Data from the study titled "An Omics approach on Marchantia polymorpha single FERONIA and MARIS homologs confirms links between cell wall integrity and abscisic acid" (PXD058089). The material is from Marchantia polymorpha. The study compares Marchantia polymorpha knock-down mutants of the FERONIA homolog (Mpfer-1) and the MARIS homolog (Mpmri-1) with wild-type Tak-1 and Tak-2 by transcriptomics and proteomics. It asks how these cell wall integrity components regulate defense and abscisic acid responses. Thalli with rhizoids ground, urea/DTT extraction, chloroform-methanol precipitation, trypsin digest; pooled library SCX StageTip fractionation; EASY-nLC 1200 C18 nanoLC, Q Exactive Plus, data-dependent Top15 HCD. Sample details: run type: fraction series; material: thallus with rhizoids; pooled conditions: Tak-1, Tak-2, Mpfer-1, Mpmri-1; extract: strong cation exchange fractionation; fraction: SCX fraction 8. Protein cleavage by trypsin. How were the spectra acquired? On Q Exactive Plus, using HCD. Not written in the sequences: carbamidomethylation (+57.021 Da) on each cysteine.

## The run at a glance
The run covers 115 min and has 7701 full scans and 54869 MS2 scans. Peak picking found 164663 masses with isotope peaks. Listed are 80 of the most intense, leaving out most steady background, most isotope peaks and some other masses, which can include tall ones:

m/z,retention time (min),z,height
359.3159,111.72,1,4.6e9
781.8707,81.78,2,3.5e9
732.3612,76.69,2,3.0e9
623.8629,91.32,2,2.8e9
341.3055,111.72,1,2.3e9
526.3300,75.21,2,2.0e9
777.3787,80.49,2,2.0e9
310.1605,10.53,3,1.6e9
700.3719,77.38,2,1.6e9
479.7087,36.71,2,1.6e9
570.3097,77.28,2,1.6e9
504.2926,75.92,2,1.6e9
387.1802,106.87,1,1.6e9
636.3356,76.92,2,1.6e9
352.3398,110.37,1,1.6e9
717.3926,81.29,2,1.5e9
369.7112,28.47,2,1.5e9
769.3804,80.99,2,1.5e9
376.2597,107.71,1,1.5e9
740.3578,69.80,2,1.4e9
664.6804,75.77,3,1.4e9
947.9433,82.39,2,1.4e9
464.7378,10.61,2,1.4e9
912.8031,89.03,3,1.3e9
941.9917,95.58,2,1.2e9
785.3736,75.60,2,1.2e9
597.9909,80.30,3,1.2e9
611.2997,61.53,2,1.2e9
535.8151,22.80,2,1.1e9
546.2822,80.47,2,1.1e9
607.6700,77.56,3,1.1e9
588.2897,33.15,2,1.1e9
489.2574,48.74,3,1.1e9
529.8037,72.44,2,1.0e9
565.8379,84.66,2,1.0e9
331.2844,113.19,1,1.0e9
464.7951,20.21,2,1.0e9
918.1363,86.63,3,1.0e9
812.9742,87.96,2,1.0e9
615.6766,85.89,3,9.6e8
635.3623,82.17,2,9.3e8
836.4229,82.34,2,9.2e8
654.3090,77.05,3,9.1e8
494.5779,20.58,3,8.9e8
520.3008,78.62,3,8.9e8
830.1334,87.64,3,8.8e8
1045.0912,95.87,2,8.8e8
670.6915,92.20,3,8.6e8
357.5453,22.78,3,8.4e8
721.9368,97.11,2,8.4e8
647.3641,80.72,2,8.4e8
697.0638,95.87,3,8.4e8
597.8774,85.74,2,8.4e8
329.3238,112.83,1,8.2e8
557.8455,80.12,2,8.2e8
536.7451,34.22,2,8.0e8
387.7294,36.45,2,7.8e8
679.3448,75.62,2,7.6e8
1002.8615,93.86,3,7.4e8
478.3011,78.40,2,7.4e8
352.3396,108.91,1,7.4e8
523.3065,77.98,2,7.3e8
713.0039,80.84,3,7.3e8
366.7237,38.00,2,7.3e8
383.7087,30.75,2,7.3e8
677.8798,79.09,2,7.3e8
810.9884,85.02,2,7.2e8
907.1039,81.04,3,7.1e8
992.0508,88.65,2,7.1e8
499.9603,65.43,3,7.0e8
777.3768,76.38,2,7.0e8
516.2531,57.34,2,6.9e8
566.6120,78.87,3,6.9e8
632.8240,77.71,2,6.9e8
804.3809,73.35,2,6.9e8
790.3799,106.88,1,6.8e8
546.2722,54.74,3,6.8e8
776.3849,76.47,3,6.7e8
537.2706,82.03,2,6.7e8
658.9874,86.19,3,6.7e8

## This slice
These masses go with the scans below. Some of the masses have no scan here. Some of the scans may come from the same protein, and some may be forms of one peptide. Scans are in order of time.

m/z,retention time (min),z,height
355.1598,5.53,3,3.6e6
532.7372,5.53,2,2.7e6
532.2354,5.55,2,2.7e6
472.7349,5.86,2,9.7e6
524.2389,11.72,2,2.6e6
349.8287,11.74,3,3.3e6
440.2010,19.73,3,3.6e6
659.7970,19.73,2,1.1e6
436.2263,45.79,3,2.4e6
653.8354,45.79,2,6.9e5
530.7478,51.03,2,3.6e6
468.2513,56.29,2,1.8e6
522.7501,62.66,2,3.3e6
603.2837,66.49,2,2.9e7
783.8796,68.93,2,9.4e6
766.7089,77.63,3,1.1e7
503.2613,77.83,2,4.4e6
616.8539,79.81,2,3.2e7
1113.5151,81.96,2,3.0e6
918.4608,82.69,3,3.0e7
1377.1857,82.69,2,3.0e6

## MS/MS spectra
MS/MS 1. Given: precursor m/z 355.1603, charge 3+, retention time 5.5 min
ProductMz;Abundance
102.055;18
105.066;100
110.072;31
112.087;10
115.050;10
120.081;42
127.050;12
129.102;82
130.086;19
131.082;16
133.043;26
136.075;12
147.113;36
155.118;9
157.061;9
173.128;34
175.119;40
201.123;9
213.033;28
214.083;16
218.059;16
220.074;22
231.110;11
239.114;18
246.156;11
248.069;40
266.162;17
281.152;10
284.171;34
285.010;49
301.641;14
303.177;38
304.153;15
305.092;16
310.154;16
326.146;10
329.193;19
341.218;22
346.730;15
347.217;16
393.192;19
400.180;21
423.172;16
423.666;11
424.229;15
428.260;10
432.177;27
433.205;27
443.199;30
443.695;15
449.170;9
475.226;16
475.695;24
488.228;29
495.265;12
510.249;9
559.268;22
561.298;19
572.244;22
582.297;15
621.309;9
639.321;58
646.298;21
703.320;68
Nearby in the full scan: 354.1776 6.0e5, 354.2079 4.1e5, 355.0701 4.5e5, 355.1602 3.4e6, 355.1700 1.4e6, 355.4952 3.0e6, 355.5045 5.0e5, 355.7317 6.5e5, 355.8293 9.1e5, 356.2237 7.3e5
Labelled peaks: [(147.11, "y1"), (284.17, "y2"), (488.23, "y4"), (559.27, "y5"), (646.30, "y6"), (703.32, "y7"), (432.18, "y8^2+"), (475.70, "y9^2+"), (201.12, "b2"), (129.10, "y1-H2O"), (130.09, "y1-NH3"), (266.16, "y2-H2O"), (424.23, "y4-CH4SO"), (495.27, "y5-CH4SO"), (582.30, "y6-CH4SO"), (639.32, "y7-CH4SO"), (400.18, "y8-CH4SO^2+"), (423.17, "y8-H2O^2+"), (423.67, "y8-NH3^2+"), (443.70, "y9-CH4SO^2+"), (173.13, "a2"), (305.09, "internal SCG"), (110.07, "H immonium"), (133.04, "C(cam) immonium")]
Peptide: LSCGSAGM(+15.99)HK
P(correct): 99%
Also possible: -

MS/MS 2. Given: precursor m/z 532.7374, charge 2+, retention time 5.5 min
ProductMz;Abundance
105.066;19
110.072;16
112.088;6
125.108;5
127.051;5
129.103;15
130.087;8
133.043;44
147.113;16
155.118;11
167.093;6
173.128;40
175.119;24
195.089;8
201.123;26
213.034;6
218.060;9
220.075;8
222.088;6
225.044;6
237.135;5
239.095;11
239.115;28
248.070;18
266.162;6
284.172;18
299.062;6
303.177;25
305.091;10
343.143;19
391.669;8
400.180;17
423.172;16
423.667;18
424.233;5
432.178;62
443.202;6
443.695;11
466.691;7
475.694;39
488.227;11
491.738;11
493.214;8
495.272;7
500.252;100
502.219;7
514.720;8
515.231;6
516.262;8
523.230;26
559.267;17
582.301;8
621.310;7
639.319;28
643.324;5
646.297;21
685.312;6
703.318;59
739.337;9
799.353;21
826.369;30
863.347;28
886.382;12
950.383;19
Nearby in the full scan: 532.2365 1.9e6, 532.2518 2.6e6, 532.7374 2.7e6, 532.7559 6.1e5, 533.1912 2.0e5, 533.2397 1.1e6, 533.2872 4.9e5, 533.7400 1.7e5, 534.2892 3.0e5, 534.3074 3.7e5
Labelled peaks: [(147.11, "y1"), (284.17, "y2"), (488.23, "y4"), (559.27, "y5"), (646.30, "y6"), (703.32, "y7"), (863.35, "y8"), (432.18, "y8^2+"), (950.38, "y9"), (475.69, "y9^2+"), (201.12, "b2"), (129.10, "y1-H2O"), (130.09, "y1-NH3"), (266.16, "y2-H2O"), (424.23, "y4-CH4SO"), (582.30, "y6-CH4SO"), (639.32, "y7-CH4SO"), (685.31, "y7-H2O"), (799.35, "y8-CH4SO"), (400.18, "y8-CH4SO^2+"), (423.17, "y8-H2O^2+"), (423.67, "y8-NH3^2+"), (886.38, "y9-CH4SO"), (443.70, "y9-CH4SO^2+"), (466.69, "y9-H2O^2+"), (343.14, "b3-H2O"), (173.13, "a2"), (523.23, "precursor-H2O^2+"), (218.06, "internal CG"), (220.08, "internal SC-CO"), (248.07, "internal SC"), (305.09, "internal SCG"), (110.07, "H immonium"), (133.04, "C(cam) immonium")]
Peptide: LSCGSAGM(+15.99)HK at M+1
P(correct): 99%
Also possible: -

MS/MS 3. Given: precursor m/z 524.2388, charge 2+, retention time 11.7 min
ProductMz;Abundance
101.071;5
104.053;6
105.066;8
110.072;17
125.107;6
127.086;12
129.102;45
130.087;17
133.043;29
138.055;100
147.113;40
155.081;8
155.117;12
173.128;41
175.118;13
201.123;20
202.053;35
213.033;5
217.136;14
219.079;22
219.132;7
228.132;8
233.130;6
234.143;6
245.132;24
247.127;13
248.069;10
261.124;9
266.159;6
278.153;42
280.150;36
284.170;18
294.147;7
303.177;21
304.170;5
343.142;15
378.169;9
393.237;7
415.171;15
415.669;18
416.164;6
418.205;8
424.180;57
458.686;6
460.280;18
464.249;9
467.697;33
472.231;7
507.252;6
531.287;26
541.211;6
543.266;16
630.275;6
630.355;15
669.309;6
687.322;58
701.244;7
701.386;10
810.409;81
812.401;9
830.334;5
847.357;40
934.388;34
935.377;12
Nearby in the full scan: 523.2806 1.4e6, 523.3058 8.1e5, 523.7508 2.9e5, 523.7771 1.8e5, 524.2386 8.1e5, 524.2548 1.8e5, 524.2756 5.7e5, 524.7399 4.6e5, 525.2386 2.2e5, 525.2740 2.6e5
Against scan 1, this peptide measures about 16.00 Da lighter. Shared peaks include scan 1's b2, y1 and y2. Shifted by that mass, divided by the ion's charge: that scan's y4 to 472.23, y5 to 543.27, y7 to 687.32, y8^2+ to 424.18, y9^2+ to 467.70.
Labelled peaks: [(147.11, "y1"), (284.17, "y2"), (472.23, "y4"), (543.27, "y5"), (687.32, "y7"), (847.36, "y8"), (424.18, "y8^2+"), (934.39, "y9"), (467.70, "y9^2+"), (201.12, "b2"), (129.10, "y1-H2O"), (130.09, "y1-NH3"), (266.16, "y2-H2O"), (669.31, "y7-H2O"), (830.33, "y8-NH3"), (415.17, "y8-H2O^2+"), (415.67, "y8-NH3^2+"), (458.69, "y9-H2O^2+"), (343.14, "b3-H2O"), (173.13, "a2"), (104.05, "M immonium"), (110.07, "H immonium"), (133.04, "C(cam) immonium")]
Peptide: LSCGSAGMHK
P(correct): 99%
Also possible: -

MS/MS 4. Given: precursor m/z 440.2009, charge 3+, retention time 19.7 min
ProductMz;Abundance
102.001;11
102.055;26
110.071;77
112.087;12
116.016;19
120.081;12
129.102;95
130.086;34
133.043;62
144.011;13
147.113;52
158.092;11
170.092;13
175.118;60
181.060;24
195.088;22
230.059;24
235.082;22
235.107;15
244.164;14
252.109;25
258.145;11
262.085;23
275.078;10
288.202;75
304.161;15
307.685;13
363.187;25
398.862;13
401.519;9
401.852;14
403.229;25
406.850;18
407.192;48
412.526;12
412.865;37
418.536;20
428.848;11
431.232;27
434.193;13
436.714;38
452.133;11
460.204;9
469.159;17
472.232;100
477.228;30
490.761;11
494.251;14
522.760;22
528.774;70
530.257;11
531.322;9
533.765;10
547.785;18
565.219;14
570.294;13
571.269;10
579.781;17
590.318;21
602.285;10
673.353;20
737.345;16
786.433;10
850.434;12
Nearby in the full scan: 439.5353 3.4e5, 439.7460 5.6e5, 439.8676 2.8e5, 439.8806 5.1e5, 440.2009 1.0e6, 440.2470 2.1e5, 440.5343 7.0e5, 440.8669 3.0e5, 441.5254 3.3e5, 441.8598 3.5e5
Labelled peaks: [(147.11, "y1"), (363.19, "y3"), (477.23, "y4"), (590.32, "y5"), (737.35, "y6"), (850.43, "y7"), (494.25, "y8^2+"), (522.76, "y9^2+"), (579.78, "y10^2+"), (275.08, "b2"), (469.16, "b4"), (235.08, "b4^2+"), (129.10, "y1-H2O"), (130.09, "y1-NH3"), (258.15, "y2-H2O"), (460.20, "y4-NH3"), (673.35, "y6-CH4SO"), (786.43, "y7-CH4SO"), (490.76, "y9-CH4SO^2+"), (547.79, "y10-CH4SO^2+"), (571.27, "y10-NH3^2+"), (452.13, "b4-NH3"), (565.22, "b5-NH3"), (133.04, "a1"), (434.19, "precursor-H2O^3+"), (102.06, "E immonium"), (110.07, "H immonium")]
Peptide: CNGHIM(+15.99)LNSEK
P(correct): 99%
Also possible: -

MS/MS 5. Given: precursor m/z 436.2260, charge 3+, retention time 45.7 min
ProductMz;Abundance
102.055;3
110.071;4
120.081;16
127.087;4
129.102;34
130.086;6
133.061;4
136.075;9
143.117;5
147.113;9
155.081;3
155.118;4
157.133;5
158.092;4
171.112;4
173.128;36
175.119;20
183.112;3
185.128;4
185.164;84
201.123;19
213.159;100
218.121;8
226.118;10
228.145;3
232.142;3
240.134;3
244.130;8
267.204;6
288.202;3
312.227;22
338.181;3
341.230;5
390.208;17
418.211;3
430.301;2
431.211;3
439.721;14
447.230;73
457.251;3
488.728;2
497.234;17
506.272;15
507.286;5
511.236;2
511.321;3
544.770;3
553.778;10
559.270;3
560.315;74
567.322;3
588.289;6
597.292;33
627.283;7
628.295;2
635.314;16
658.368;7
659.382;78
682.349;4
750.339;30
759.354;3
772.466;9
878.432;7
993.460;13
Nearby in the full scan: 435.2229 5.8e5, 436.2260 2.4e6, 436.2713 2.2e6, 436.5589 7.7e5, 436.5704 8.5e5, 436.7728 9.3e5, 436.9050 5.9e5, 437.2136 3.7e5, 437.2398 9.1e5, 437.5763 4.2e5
Labelled peaks: [(175.12, "y1"), (338.18, "y2"), (218.12, "y3^2+"), (506.27, "y4"), (635.31, "y5"), (750.34, "y6"), (878.43, "y7"), (439.72, "y7^2+"), (993.46, "y8"), (497.23, "y8^2+"), (553.78, "y9^2+"), (597.29, "y10^2+"), (201.12, "b2"), (158.09, "y1-NH3"), (418.21, "y3-NH3"), (431.21, "y7-NH3^2+"), (544.77, "y9-H2O^2+"), (588.29, "y10-H2O^2+"), (183.11, "b2-H2O"), (173.13, "a2"), (102.06, "E immonium"), (136.08, "Y immonium")]
Peptide: LSLDKDEAPYR
P(correct): 99%
Also possible: -

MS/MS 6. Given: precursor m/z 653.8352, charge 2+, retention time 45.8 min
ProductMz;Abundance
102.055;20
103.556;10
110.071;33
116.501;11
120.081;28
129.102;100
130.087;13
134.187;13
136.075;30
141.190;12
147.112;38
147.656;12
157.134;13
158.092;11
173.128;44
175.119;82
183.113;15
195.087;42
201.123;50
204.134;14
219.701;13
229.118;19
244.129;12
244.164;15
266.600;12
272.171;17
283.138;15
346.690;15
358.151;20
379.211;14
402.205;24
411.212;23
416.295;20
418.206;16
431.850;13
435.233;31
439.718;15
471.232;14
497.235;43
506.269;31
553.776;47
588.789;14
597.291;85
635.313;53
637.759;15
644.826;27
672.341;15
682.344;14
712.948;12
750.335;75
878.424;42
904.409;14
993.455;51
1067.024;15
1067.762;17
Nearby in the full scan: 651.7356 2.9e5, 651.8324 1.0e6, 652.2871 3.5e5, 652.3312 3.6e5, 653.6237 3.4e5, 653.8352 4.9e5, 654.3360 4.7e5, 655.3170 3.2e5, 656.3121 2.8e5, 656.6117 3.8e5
The same neutral mass as scan 5, at another charge and at about the same time. Recurring here: that scan's y5, y6, y7, y7^2+, y8, y8^2+, y9^2+ and y10^2+.
Labelled peaks: [(175.12, "y1"), (435.23, "y3"), (506.27, "y4"), (635.31, "y5"), (750.34, "y6"), (878.42, "y7"), (439.72, "y7^2+"), (993.46, "y8"), (497.24, "y8^2+"), (553.78, "y9^2+"), (597.29, "y10^2+"), (201.12, "b2"), (158.09, "y1-NH3"), (418.21, "y3-NH3"), (183.11, "b2-H2O"), (173.13, "a2"), (644.83, "precursor-H2O^2+"), (229.12, "internal LD"), (244.13, "internal DK"), (102.06, "E immonium"), (136.08, "Y immonium")]
Peptide: LSLDKDEAPYR
P(correct): 99%
Also possible: -

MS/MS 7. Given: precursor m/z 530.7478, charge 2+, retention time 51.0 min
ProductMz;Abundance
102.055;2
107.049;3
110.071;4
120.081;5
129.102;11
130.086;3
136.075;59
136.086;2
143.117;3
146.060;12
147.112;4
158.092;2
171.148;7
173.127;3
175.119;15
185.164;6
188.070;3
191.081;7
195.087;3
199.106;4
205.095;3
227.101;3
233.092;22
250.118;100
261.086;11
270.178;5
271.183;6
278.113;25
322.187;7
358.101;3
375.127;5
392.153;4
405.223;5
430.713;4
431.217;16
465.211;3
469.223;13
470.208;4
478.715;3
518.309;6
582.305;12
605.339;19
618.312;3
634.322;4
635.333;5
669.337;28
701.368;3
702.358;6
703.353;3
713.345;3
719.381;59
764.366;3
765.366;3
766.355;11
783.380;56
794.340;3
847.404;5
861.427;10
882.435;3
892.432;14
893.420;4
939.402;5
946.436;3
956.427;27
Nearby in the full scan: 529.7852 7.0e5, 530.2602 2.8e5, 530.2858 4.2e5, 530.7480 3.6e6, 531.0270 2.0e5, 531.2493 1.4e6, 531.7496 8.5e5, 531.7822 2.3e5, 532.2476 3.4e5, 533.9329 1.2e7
Labelled peaks: [(175.12, "y1"), (322.19, "y2"), (469.22, "y3"), (582.31, "y4"), (669.34, "y5"), (783.38, "y6"), (946.44, "y7"), (278.11, "b2"), (392.15, "b3"), (158.09, "y1-NH3"), (405.22, "y3-CH4SO"), (518.31, "y4-CH4SO"), (605.34, "y5-CH4SO"), (719.38, "y6-CH4SO"), (765.37, "y6-H2O"), (766.36, "y6-NH3"), (465.21, "y7-NH3^2+"), (261.09, "b2-NH3"), (375.13, "b3-NH3"), (250.12, "a2"), (120.08, "F immonium"), (136.08, "Y immonium")]
Peptide: NYNSLM(+15.99)FR
P(correct): 99%
Also possible: -

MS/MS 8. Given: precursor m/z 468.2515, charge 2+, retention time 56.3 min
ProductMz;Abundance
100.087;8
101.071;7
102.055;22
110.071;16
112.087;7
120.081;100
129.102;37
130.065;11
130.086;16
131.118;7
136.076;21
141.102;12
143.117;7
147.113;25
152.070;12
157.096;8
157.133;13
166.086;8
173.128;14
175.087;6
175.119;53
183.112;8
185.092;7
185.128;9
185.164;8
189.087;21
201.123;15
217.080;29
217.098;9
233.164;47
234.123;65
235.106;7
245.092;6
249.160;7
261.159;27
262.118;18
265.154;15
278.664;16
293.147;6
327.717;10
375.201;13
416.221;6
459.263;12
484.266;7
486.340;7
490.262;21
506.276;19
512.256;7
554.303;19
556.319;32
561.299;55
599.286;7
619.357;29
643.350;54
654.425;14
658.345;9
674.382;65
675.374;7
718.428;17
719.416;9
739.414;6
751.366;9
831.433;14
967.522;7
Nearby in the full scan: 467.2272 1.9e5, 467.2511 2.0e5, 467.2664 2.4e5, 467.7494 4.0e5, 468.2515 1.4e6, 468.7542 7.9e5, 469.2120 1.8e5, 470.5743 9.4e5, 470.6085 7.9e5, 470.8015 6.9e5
Labelled peaks: [(175.12, "y1"), (490.26, "y4"), (561.30, "y5"), (674.38, "y6"), (262.12, "b2"), (375.20, "b3"), (245.09, "b2-NH3"), (234.12, "a2"), (112.09, "R-NH3 immonium"), (120.08, "F immonium")]
Peptide: NFLATVDR
P(correct): 65%
Also possible: something unlisted 35%

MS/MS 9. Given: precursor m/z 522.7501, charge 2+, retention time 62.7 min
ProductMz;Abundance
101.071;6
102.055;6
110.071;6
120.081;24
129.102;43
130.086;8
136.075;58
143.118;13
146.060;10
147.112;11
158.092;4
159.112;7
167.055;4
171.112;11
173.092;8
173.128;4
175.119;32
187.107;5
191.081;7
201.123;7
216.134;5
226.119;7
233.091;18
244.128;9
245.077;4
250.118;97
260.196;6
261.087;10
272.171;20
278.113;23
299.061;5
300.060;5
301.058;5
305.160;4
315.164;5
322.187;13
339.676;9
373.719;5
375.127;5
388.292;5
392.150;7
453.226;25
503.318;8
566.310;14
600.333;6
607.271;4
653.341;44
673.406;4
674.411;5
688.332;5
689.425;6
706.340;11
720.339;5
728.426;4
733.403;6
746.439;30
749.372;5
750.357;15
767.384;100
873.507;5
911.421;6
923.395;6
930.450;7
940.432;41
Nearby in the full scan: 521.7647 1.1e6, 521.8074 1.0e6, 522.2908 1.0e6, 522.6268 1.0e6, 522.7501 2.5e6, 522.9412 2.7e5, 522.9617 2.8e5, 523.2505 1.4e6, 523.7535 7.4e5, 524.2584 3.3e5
Relative to scan 7, the neutral mass is about 16.00 Da lighter. The peaks in common include scan 7's b2, y1 and y2. Moved by the same mass: that scan's y3 to 453.23, y4 to 566.31, y5 to 653.34, y6 to 767.38, y7 to 930.45.
Labelled peaks: [(175.12, "y1"), (322.19, "y2"), (453.23, "y3"), (566.31, "y4"), (653.34, "y5"), (767.38, "y6"), (930.45, "y7"), (278.11, "b2"), (158.09, "y1-NH3"), (305.16, "y2-NH3"), (749.37, "y6-H2O"), (750.36, "y6-NH3"), (261.09, "b2-NH3"), (375.13, "b3-NH3"), (250.12, "a2"), (173.13, "internal SL-CO"), (201.12, "internal SL"), (315.16, "internal NSL"), (120.08, "F immonium"), (136.08, "Y immonium")]
Peptide: NYNSLMFR
P(correct): 99%
Also possible: -

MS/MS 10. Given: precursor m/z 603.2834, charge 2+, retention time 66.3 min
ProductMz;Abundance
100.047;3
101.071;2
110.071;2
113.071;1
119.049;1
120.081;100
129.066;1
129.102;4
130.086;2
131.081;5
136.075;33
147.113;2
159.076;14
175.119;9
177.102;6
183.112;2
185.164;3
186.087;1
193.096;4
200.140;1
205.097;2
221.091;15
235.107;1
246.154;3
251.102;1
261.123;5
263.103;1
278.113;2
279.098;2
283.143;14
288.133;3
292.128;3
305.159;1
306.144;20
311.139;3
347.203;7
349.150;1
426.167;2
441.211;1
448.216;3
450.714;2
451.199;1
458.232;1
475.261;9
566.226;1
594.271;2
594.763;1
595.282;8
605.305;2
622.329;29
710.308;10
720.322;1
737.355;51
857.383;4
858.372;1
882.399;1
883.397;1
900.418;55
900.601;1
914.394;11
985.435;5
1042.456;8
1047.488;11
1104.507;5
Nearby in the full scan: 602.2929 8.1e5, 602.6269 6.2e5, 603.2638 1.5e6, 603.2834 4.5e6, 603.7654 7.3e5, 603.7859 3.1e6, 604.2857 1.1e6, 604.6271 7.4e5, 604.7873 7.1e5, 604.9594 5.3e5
Labelled peaks: [(175.12, "y1"), (246.15, "y2"), (347.20, "y3"), (475.26, "y4"), (622.33, "y5"), (737.36, "y6"), (900.42, "y7"), (450.71, "y7^2+"), (1047.49, "y8"), (1104.51, "y9"), (159.08, "b2"), (306.14, "b3"), (458.23, "y4-NH3"), (605.31, "y5-NH3"), (720.32, "y6-NH3"), (882.40, "y7-H2O"), (883.40, "y7-NH3"), (288.13, "b3-H2O"), (451.20, "b4-H2O"), (566.23, "b5-H2O"), (131.08, "a2"), (594.27, "precursor-H2O^2+"), (594.76, "precursor-NH3^2+"), (177.10, "internal GF-CO"), (205.10, "internal GF"), (235.11, "internal DF-CO"), (251.10, "internal YD-CO"), (263.10, "internal DF"), (279.10, "internal YD"), (283.14, "internal FY-CO"), (311.14, "internal FY"), (426.17, "internal FYD"), (101.07, "Q immonium"), (120.08, "F immonium"), (136.08, "Y immonium")]
Peptide: TGFYDFQTAR
P(correct): 99%
Also possible: -
Probable second peptide in the scan: YGAGFDFSADR (2+, m/z 603.26): b2 221.09, b3 292.13, b4 349.15, y4 448.22, y5 595.28, y6 710.31, y8 914.39, y9 985.44, y10 1042.46

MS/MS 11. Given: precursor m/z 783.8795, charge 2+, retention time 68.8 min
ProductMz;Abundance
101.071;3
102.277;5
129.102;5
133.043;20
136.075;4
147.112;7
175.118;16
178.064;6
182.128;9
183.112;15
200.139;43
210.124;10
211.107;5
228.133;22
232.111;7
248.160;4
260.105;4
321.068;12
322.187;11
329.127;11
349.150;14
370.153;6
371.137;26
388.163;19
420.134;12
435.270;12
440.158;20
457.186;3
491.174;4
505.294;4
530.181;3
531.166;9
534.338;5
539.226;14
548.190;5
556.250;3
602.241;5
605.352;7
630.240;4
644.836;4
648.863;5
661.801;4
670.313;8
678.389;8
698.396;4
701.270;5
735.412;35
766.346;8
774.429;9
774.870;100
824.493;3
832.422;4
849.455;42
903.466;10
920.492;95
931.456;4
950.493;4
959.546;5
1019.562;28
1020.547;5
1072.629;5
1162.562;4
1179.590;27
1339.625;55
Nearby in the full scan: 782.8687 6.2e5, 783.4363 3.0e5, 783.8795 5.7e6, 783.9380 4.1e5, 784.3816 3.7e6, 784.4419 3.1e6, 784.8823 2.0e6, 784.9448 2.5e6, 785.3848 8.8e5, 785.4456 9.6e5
Labelled peaks: [(175.12, "y1"), (322.19, "y2"), (435.27, "y3"), (534.34, "y4"), (678.39, "y6"), (735.41, "y7"), (849.46, "y8"), (920.49, "y9"), (1019.56, "y10"), (1179.59, "y11"), (1339.63, "y12"), (670.31, "y12^2+"), (228.13, "b2"), (388.16, "b3"), (548.19, "b4"), (832.42, "y8-NH3"), (903.47, "y9-NH3"), (1162.56, "y11-NH3"), (661.80, "y12-NH3^2+"), (210.12, "b2-H2O"), (211.11, "b2-NH3"), (370.15, "b3-H2O"), (371.14, "b3-NH3"), (530.18, "b4-H2O"), (531.17, "b4-NH3"), (630.24, "b5-NH3"), (701.27, "b6-NH3"), (101.07, "a1"), (200.14, "a2"), (774.87, "precursor-H2O^2+"), (232.11, "internal VC-CO"), (260.11, "internal VC"), (321.07, "internal CC"), (420.13, "internal VCC"), (491.17, "internal CCVA"), (133.04, "C(cam) immonium")]
Peptide: QVCCVANGGSVLFR
P(correct): 99%
Also possible: -

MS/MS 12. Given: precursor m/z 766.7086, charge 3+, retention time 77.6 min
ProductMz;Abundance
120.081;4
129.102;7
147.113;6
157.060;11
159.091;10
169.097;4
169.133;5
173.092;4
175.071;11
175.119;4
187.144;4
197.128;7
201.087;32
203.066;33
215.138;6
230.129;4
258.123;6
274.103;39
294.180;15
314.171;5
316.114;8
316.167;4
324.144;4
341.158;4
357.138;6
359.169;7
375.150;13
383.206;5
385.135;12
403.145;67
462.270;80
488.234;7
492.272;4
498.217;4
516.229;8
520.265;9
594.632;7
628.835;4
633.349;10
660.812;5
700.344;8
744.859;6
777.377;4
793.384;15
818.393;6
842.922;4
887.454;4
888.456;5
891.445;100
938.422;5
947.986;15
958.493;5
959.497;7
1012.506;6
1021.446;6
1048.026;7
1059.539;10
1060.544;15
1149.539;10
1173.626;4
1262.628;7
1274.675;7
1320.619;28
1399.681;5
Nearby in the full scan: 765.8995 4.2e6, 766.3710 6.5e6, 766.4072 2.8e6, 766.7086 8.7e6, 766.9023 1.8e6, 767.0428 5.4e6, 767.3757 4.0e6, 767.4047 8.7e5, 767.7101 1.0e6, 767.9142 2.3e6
Labelled peaks: none
Peptide: unknown

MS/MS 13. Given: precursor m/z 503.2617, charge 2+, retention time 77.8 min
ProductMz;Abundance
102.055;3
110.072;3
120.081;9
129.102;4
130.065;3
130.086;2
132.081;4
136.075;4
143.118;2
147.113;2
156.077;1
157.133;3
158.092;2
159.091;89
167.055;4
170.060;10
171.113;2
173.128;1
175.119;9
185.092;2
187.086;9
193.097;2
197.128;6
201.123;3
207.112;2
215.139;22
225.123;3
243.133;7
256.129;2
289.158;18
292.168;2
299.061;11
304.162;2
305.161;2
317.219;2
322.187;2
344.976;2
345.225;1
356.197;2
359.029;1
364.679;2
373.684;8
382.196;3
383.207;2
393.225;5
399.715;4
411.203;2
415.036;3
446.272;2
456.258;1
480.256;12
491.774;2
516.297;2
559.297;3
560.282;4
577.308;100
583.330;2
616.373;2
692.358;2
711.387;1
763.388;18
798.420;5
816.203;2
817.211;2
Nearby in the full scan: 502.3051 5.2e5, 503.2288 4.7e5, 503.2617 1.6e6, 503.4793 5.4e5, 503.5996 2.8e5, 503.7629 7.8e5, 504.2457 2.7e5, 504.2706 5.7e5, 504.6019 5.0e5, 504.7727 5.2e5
Labelled peaks: [(175.12, "y1"), (322.19, "y2"), (393.23, "y3"), (480.26, "y4"), (577.31, "y5"), (289.16, "y5^2+"), (763.39, "y6"), (382.20, "y6^2+"), (243.13, "b2"), (158.09, "y1-NH3"), (305.16, "y2-NH3"), (559.30, "y5-H2O"), (560.28, "y5-NH3"), (373.68, "y6-NH3^2+"), (225.12, "b2-H2O"), (411.20, "b3-H2O"), (102.06, "a1"), (215.14, "a2"), (185.09, "internal PS"), (256.13, "internal PSA"), (120.08, "F immonium"), (159.09, "W immonium")]
Peptide: ELWPSAFR
P(correct): 99%
Also possible: -

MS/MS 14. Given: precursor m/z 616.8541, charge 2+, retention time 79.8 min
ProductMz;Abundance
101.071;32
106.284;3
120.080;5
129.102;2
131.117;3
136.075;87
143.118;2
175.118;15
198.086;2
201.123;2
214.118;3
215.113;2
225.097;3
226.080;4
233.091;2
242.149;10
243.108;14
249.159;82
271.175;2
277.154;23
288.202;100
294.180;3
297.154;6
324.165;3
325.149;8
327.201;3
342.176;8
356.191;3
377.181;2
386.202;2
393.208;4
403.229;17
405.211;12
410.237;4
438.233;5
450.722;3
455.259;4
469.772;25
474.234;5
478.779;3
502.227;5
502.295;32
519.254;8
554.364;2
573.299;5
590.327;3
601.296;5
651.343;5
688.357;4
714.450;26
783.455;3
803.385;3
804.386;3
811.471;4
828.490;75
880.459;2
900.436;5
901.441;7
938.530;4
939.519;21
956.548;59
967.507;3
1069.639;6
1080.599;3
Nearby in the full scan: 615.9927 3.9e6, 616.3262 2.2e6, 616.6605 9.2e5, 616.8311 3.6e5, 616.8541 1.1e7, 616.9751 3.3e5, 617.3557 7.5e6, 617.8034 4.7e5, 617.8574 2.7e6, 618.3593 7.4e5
Labelled peaks: [(175.12, "y1"), (288.20, "y2"), (403.23, "y3"), (502.30, "y4"), (714.45, "y6"), (828.49, "y7"), (956.55, "y8"), (478.78, "y8^2+"), (1069.64, "y9"), (277.15, "b2"), (405.21, "b3"), (519.25, "b4"), (271.18, "y2-NH3"), (386.20, "y3-NH3"), (811.47, "y7-NH3"), (938.53, "y8-H2O"), (939.52, "y8-NH3"), (469.77, "y8-H2O^2+"), (502.23, "b4-NH3"), (601.30, "b5-NH3"), (249.16, "a2"), (214.12, "internal NV"), (215.11, "internal QN-CO"), (242.15, "internal LQ"), (243.11, "internal QN"), (327.20, "internal NVI"), (342.18, "internal QNV"), (356.19, "internal LQN"), (455.26, "internal LQNV"), (101.07, "Q immonium"), (136.08, "Y immonium")]
Peptide: YLQNVIVDLR
P(correct): 99%
Also possible: -
Probable second peptide in the scan: KALQLPMYPDAEELAR (3+, m/z 615.66): b5 554.36, y6 688.36, y7 803.39, y8 900.44

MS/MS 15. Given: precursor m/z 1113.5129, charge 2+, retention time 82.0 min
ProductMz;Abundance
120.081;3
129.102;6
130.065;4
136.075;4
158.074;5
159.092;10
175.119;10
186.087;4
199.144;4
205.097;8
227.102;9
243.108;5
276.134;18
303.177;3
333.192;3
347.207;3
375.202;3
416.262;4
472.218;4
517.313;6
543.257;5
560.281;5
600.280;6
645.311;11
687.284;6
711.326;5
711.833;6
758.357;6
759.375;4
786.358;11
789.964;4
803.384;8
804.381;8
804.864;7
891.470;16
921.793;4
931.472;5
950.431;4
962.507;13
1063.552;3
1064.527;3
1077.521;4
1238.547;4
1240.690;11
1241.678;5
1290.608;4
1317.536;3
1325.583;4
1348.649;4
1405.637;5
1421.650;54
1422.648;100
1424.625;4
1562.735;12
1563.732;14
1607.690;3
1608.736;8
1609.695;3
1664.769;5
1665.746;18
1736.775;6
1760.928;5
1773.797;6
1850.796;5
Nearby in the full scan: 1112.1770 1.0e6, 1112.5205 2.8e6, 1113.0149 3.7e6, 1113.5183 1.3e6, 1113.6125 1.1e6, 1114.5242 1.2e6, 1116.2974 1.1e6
Labelled peaks: [(175.12, "y1"), (303.18, "y2"), (416.26, "y3"), (517.31, "y4"), (891.47, "y7"), (962.51, "y8"), (1077.52, "y9"), (1421.65, "y12"), (711.33, "y12^2+"), (205.10, "b2"), (276.13, "b3"), (375.20, "b4"), (560.28, "b6"), (803.38, "b8"), (472.22, "b5-NH3"), (543.26, "b6-NH3"), (600.28, "b7-NH3"), (786.36, "b8-NH3"), (347.21, "a4"), (243.11, "internal NAG"), (120.08, "F immonium"), (136.08, "Y immonium"), (159.09, "W immonium"), (711.83, "y12^2+ M+1"), (804.38, "b8 M+1"), (1422.65, "y12 M+1")]
Peptide: GFAVNAGWPSCDAPNYTLQR at M+2
P(correct): 60%
Also possible: GFAVN(+0.98)AGWPSCDAPNYTLQR at M+1 25%; GFAVNAGWPSCDAPN(+0.98)YTLQR at M+1 5%

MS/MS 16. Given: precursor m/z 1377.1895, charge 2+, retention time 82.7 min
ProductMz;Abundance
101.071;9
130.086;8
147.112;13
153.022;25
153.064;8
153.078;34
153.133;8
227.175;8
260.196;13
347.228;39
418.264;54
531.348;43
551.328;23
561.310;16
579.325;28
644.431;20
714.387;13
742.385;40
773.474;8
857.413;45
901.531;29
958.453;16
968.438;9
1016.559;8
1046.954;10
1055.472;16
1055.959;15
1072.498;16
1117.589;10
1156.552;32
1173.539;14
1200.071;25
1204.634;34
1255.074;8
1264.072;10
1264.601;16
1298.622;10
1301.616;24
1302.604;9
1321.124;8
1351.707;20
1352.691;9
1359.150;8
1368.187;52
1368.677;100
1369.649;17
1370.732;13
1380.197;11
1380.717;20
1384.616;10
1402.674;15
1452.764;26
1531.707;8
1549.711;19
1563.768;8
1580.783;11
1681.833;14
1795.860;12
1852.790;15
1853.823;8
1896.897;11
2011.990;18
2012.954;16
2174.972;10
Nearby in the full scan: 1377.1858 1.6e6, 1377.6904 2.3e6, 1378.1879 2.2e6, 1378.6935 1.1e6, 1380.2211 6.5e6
Labelled peaks: [(147.11, "y1"), (260.20, "y2"), (347.23, "y3"), (418.26, "y4"), (531.35, "y5"), (644.43, "y6"), (773.47, "y7"), (901.53, "y8"), (1016.56, "y9"), (1117.59, "y10"), (1204.63, "y11"), (1351.71, "y12"), (1452.76, "y13"), (1681.83, "y15"), (2011.99, "y18"), (1156.55, "y20^2+"), (1200.07, "y21^2+"), (227.18, "b2"), (579.33, "b5"), (742.39, "b6"), (857.41, "b7"), (958.45, "b8"), (1072.50, "b9"), (1173.54, "b10"), (1301.62, "b11"), (1402.67, "b12"), (1549.71, "b13"), (1055.47, "b18^2+"), (130.09, "y1-NH3"), (1563.77, "y14-NH3"), (1255.07, "y22-H2O^2+"), (561.31, "b5-H2O"), (1531.71, "b13-H2O"), (1046.95, "b18-NH3^2+"), (551.33, "a5"), (714.39, "a6"), (1368.19, "precursor-H2O^2+"), (1368.68, "precursor-NH3^2+"), (101.07, "Q immonium")]
Peptide: ILQSHYDTNTQTFSTDQEILASLK
P(correct): 99%
Also possible: -

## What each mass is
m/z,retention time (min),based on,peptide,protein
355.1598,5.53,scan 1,LSCGSAGM(+15.99)HK,leucine--tRNA ligase (A0A176VR86)
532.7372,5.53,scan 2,LSCGSAGM(+15.99)HK at M+1,leucine--tRNA ligase (A0A176VR86)
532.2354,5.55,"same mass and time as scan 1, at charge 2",LSCGSAGM(+15.99)HK,leucine--tRNA ligase (A0A176VR86)
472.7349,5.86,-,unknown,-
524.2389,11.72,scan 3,LSCGSAGMHK,leucine--tRNA ligase (A0A176VR86)
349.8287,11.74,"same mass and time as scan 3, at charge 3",LSCGSAGMHK,leucine--tRNA ligase (A0A176VR86)
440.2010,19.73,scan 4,CNGHIM(+15.99)LNSEK,leucine--tRNA ligase (A0A176VR86)
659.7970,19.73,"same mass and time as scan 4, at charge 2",CNGHIM(+15.99)LNSEK,leucine--tRNA ligase (A0A176VR86)
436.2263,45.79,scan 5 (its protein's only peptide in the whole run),LSLDKDEAPYR,Uncharacterized protein (A0A176VDA3) (rests on one peptide)
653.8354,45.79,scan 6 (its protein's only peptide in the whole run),LSLDKDEAPYR,Uncharacterized protein (A0A176VDA3) (rests on one peptide)
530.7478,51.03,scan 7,NYNSLM(+15.99)FR,leucine--tRNA ligase (A0A176VR86)
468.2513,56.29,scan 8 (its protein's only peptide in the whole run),NFLATVDR (uncertain),"Exonuclease domain-containing protein (A0AAF6AQI8), if the peptide is right (rests on one peptide)"
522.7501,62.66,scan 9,NYNSLMFR,leucine--tRNA ligase (A0A176VR86)
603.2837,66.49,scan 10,TGFYDFQTAR,leucine--tRNA ligase (A0A176VR86)
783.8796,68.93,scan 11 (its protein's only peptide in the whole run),QVCCVANGGSVLFR,Uncharacterized protein (A0A176VTT4) (rests on one peptide)
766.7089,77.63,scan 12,unknown,-
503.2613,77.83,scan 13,ELWPSAFR,leucine--tRNA ligase (A0A176VR86)
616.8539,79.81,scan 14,YLQNVIVDLR,leucine--tRNA ligase (A0A176VR86)
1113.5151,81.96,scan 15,GFAVNAGWPSCDAPNYTLQR at M+2 (uncertain),leucine--tRNA ligase (A0A176VR86)
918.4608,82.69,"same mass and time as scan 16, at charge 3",ILQSHYDTNTQTFSTDQEILASLK,leucine--tRNA ligase (A0A176VR86)
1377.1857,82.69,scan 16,ILQSHYDTNTQTFSTDQEILASLK,leucine--tRNA ligase (A0A176VR86)

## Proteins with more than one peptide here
- Scans 1, 2, 3, 4, 7, 9, 10, 13, 14, 15 and 16: 8 peptides of leucine--tRNA ligase (AXG93_2423s1010, A0A176VR86). These scans cover residues 721-739, 834-841, 846-855, 860-869, 903-922, 926-935 and 981-1004 of its 1131 residues.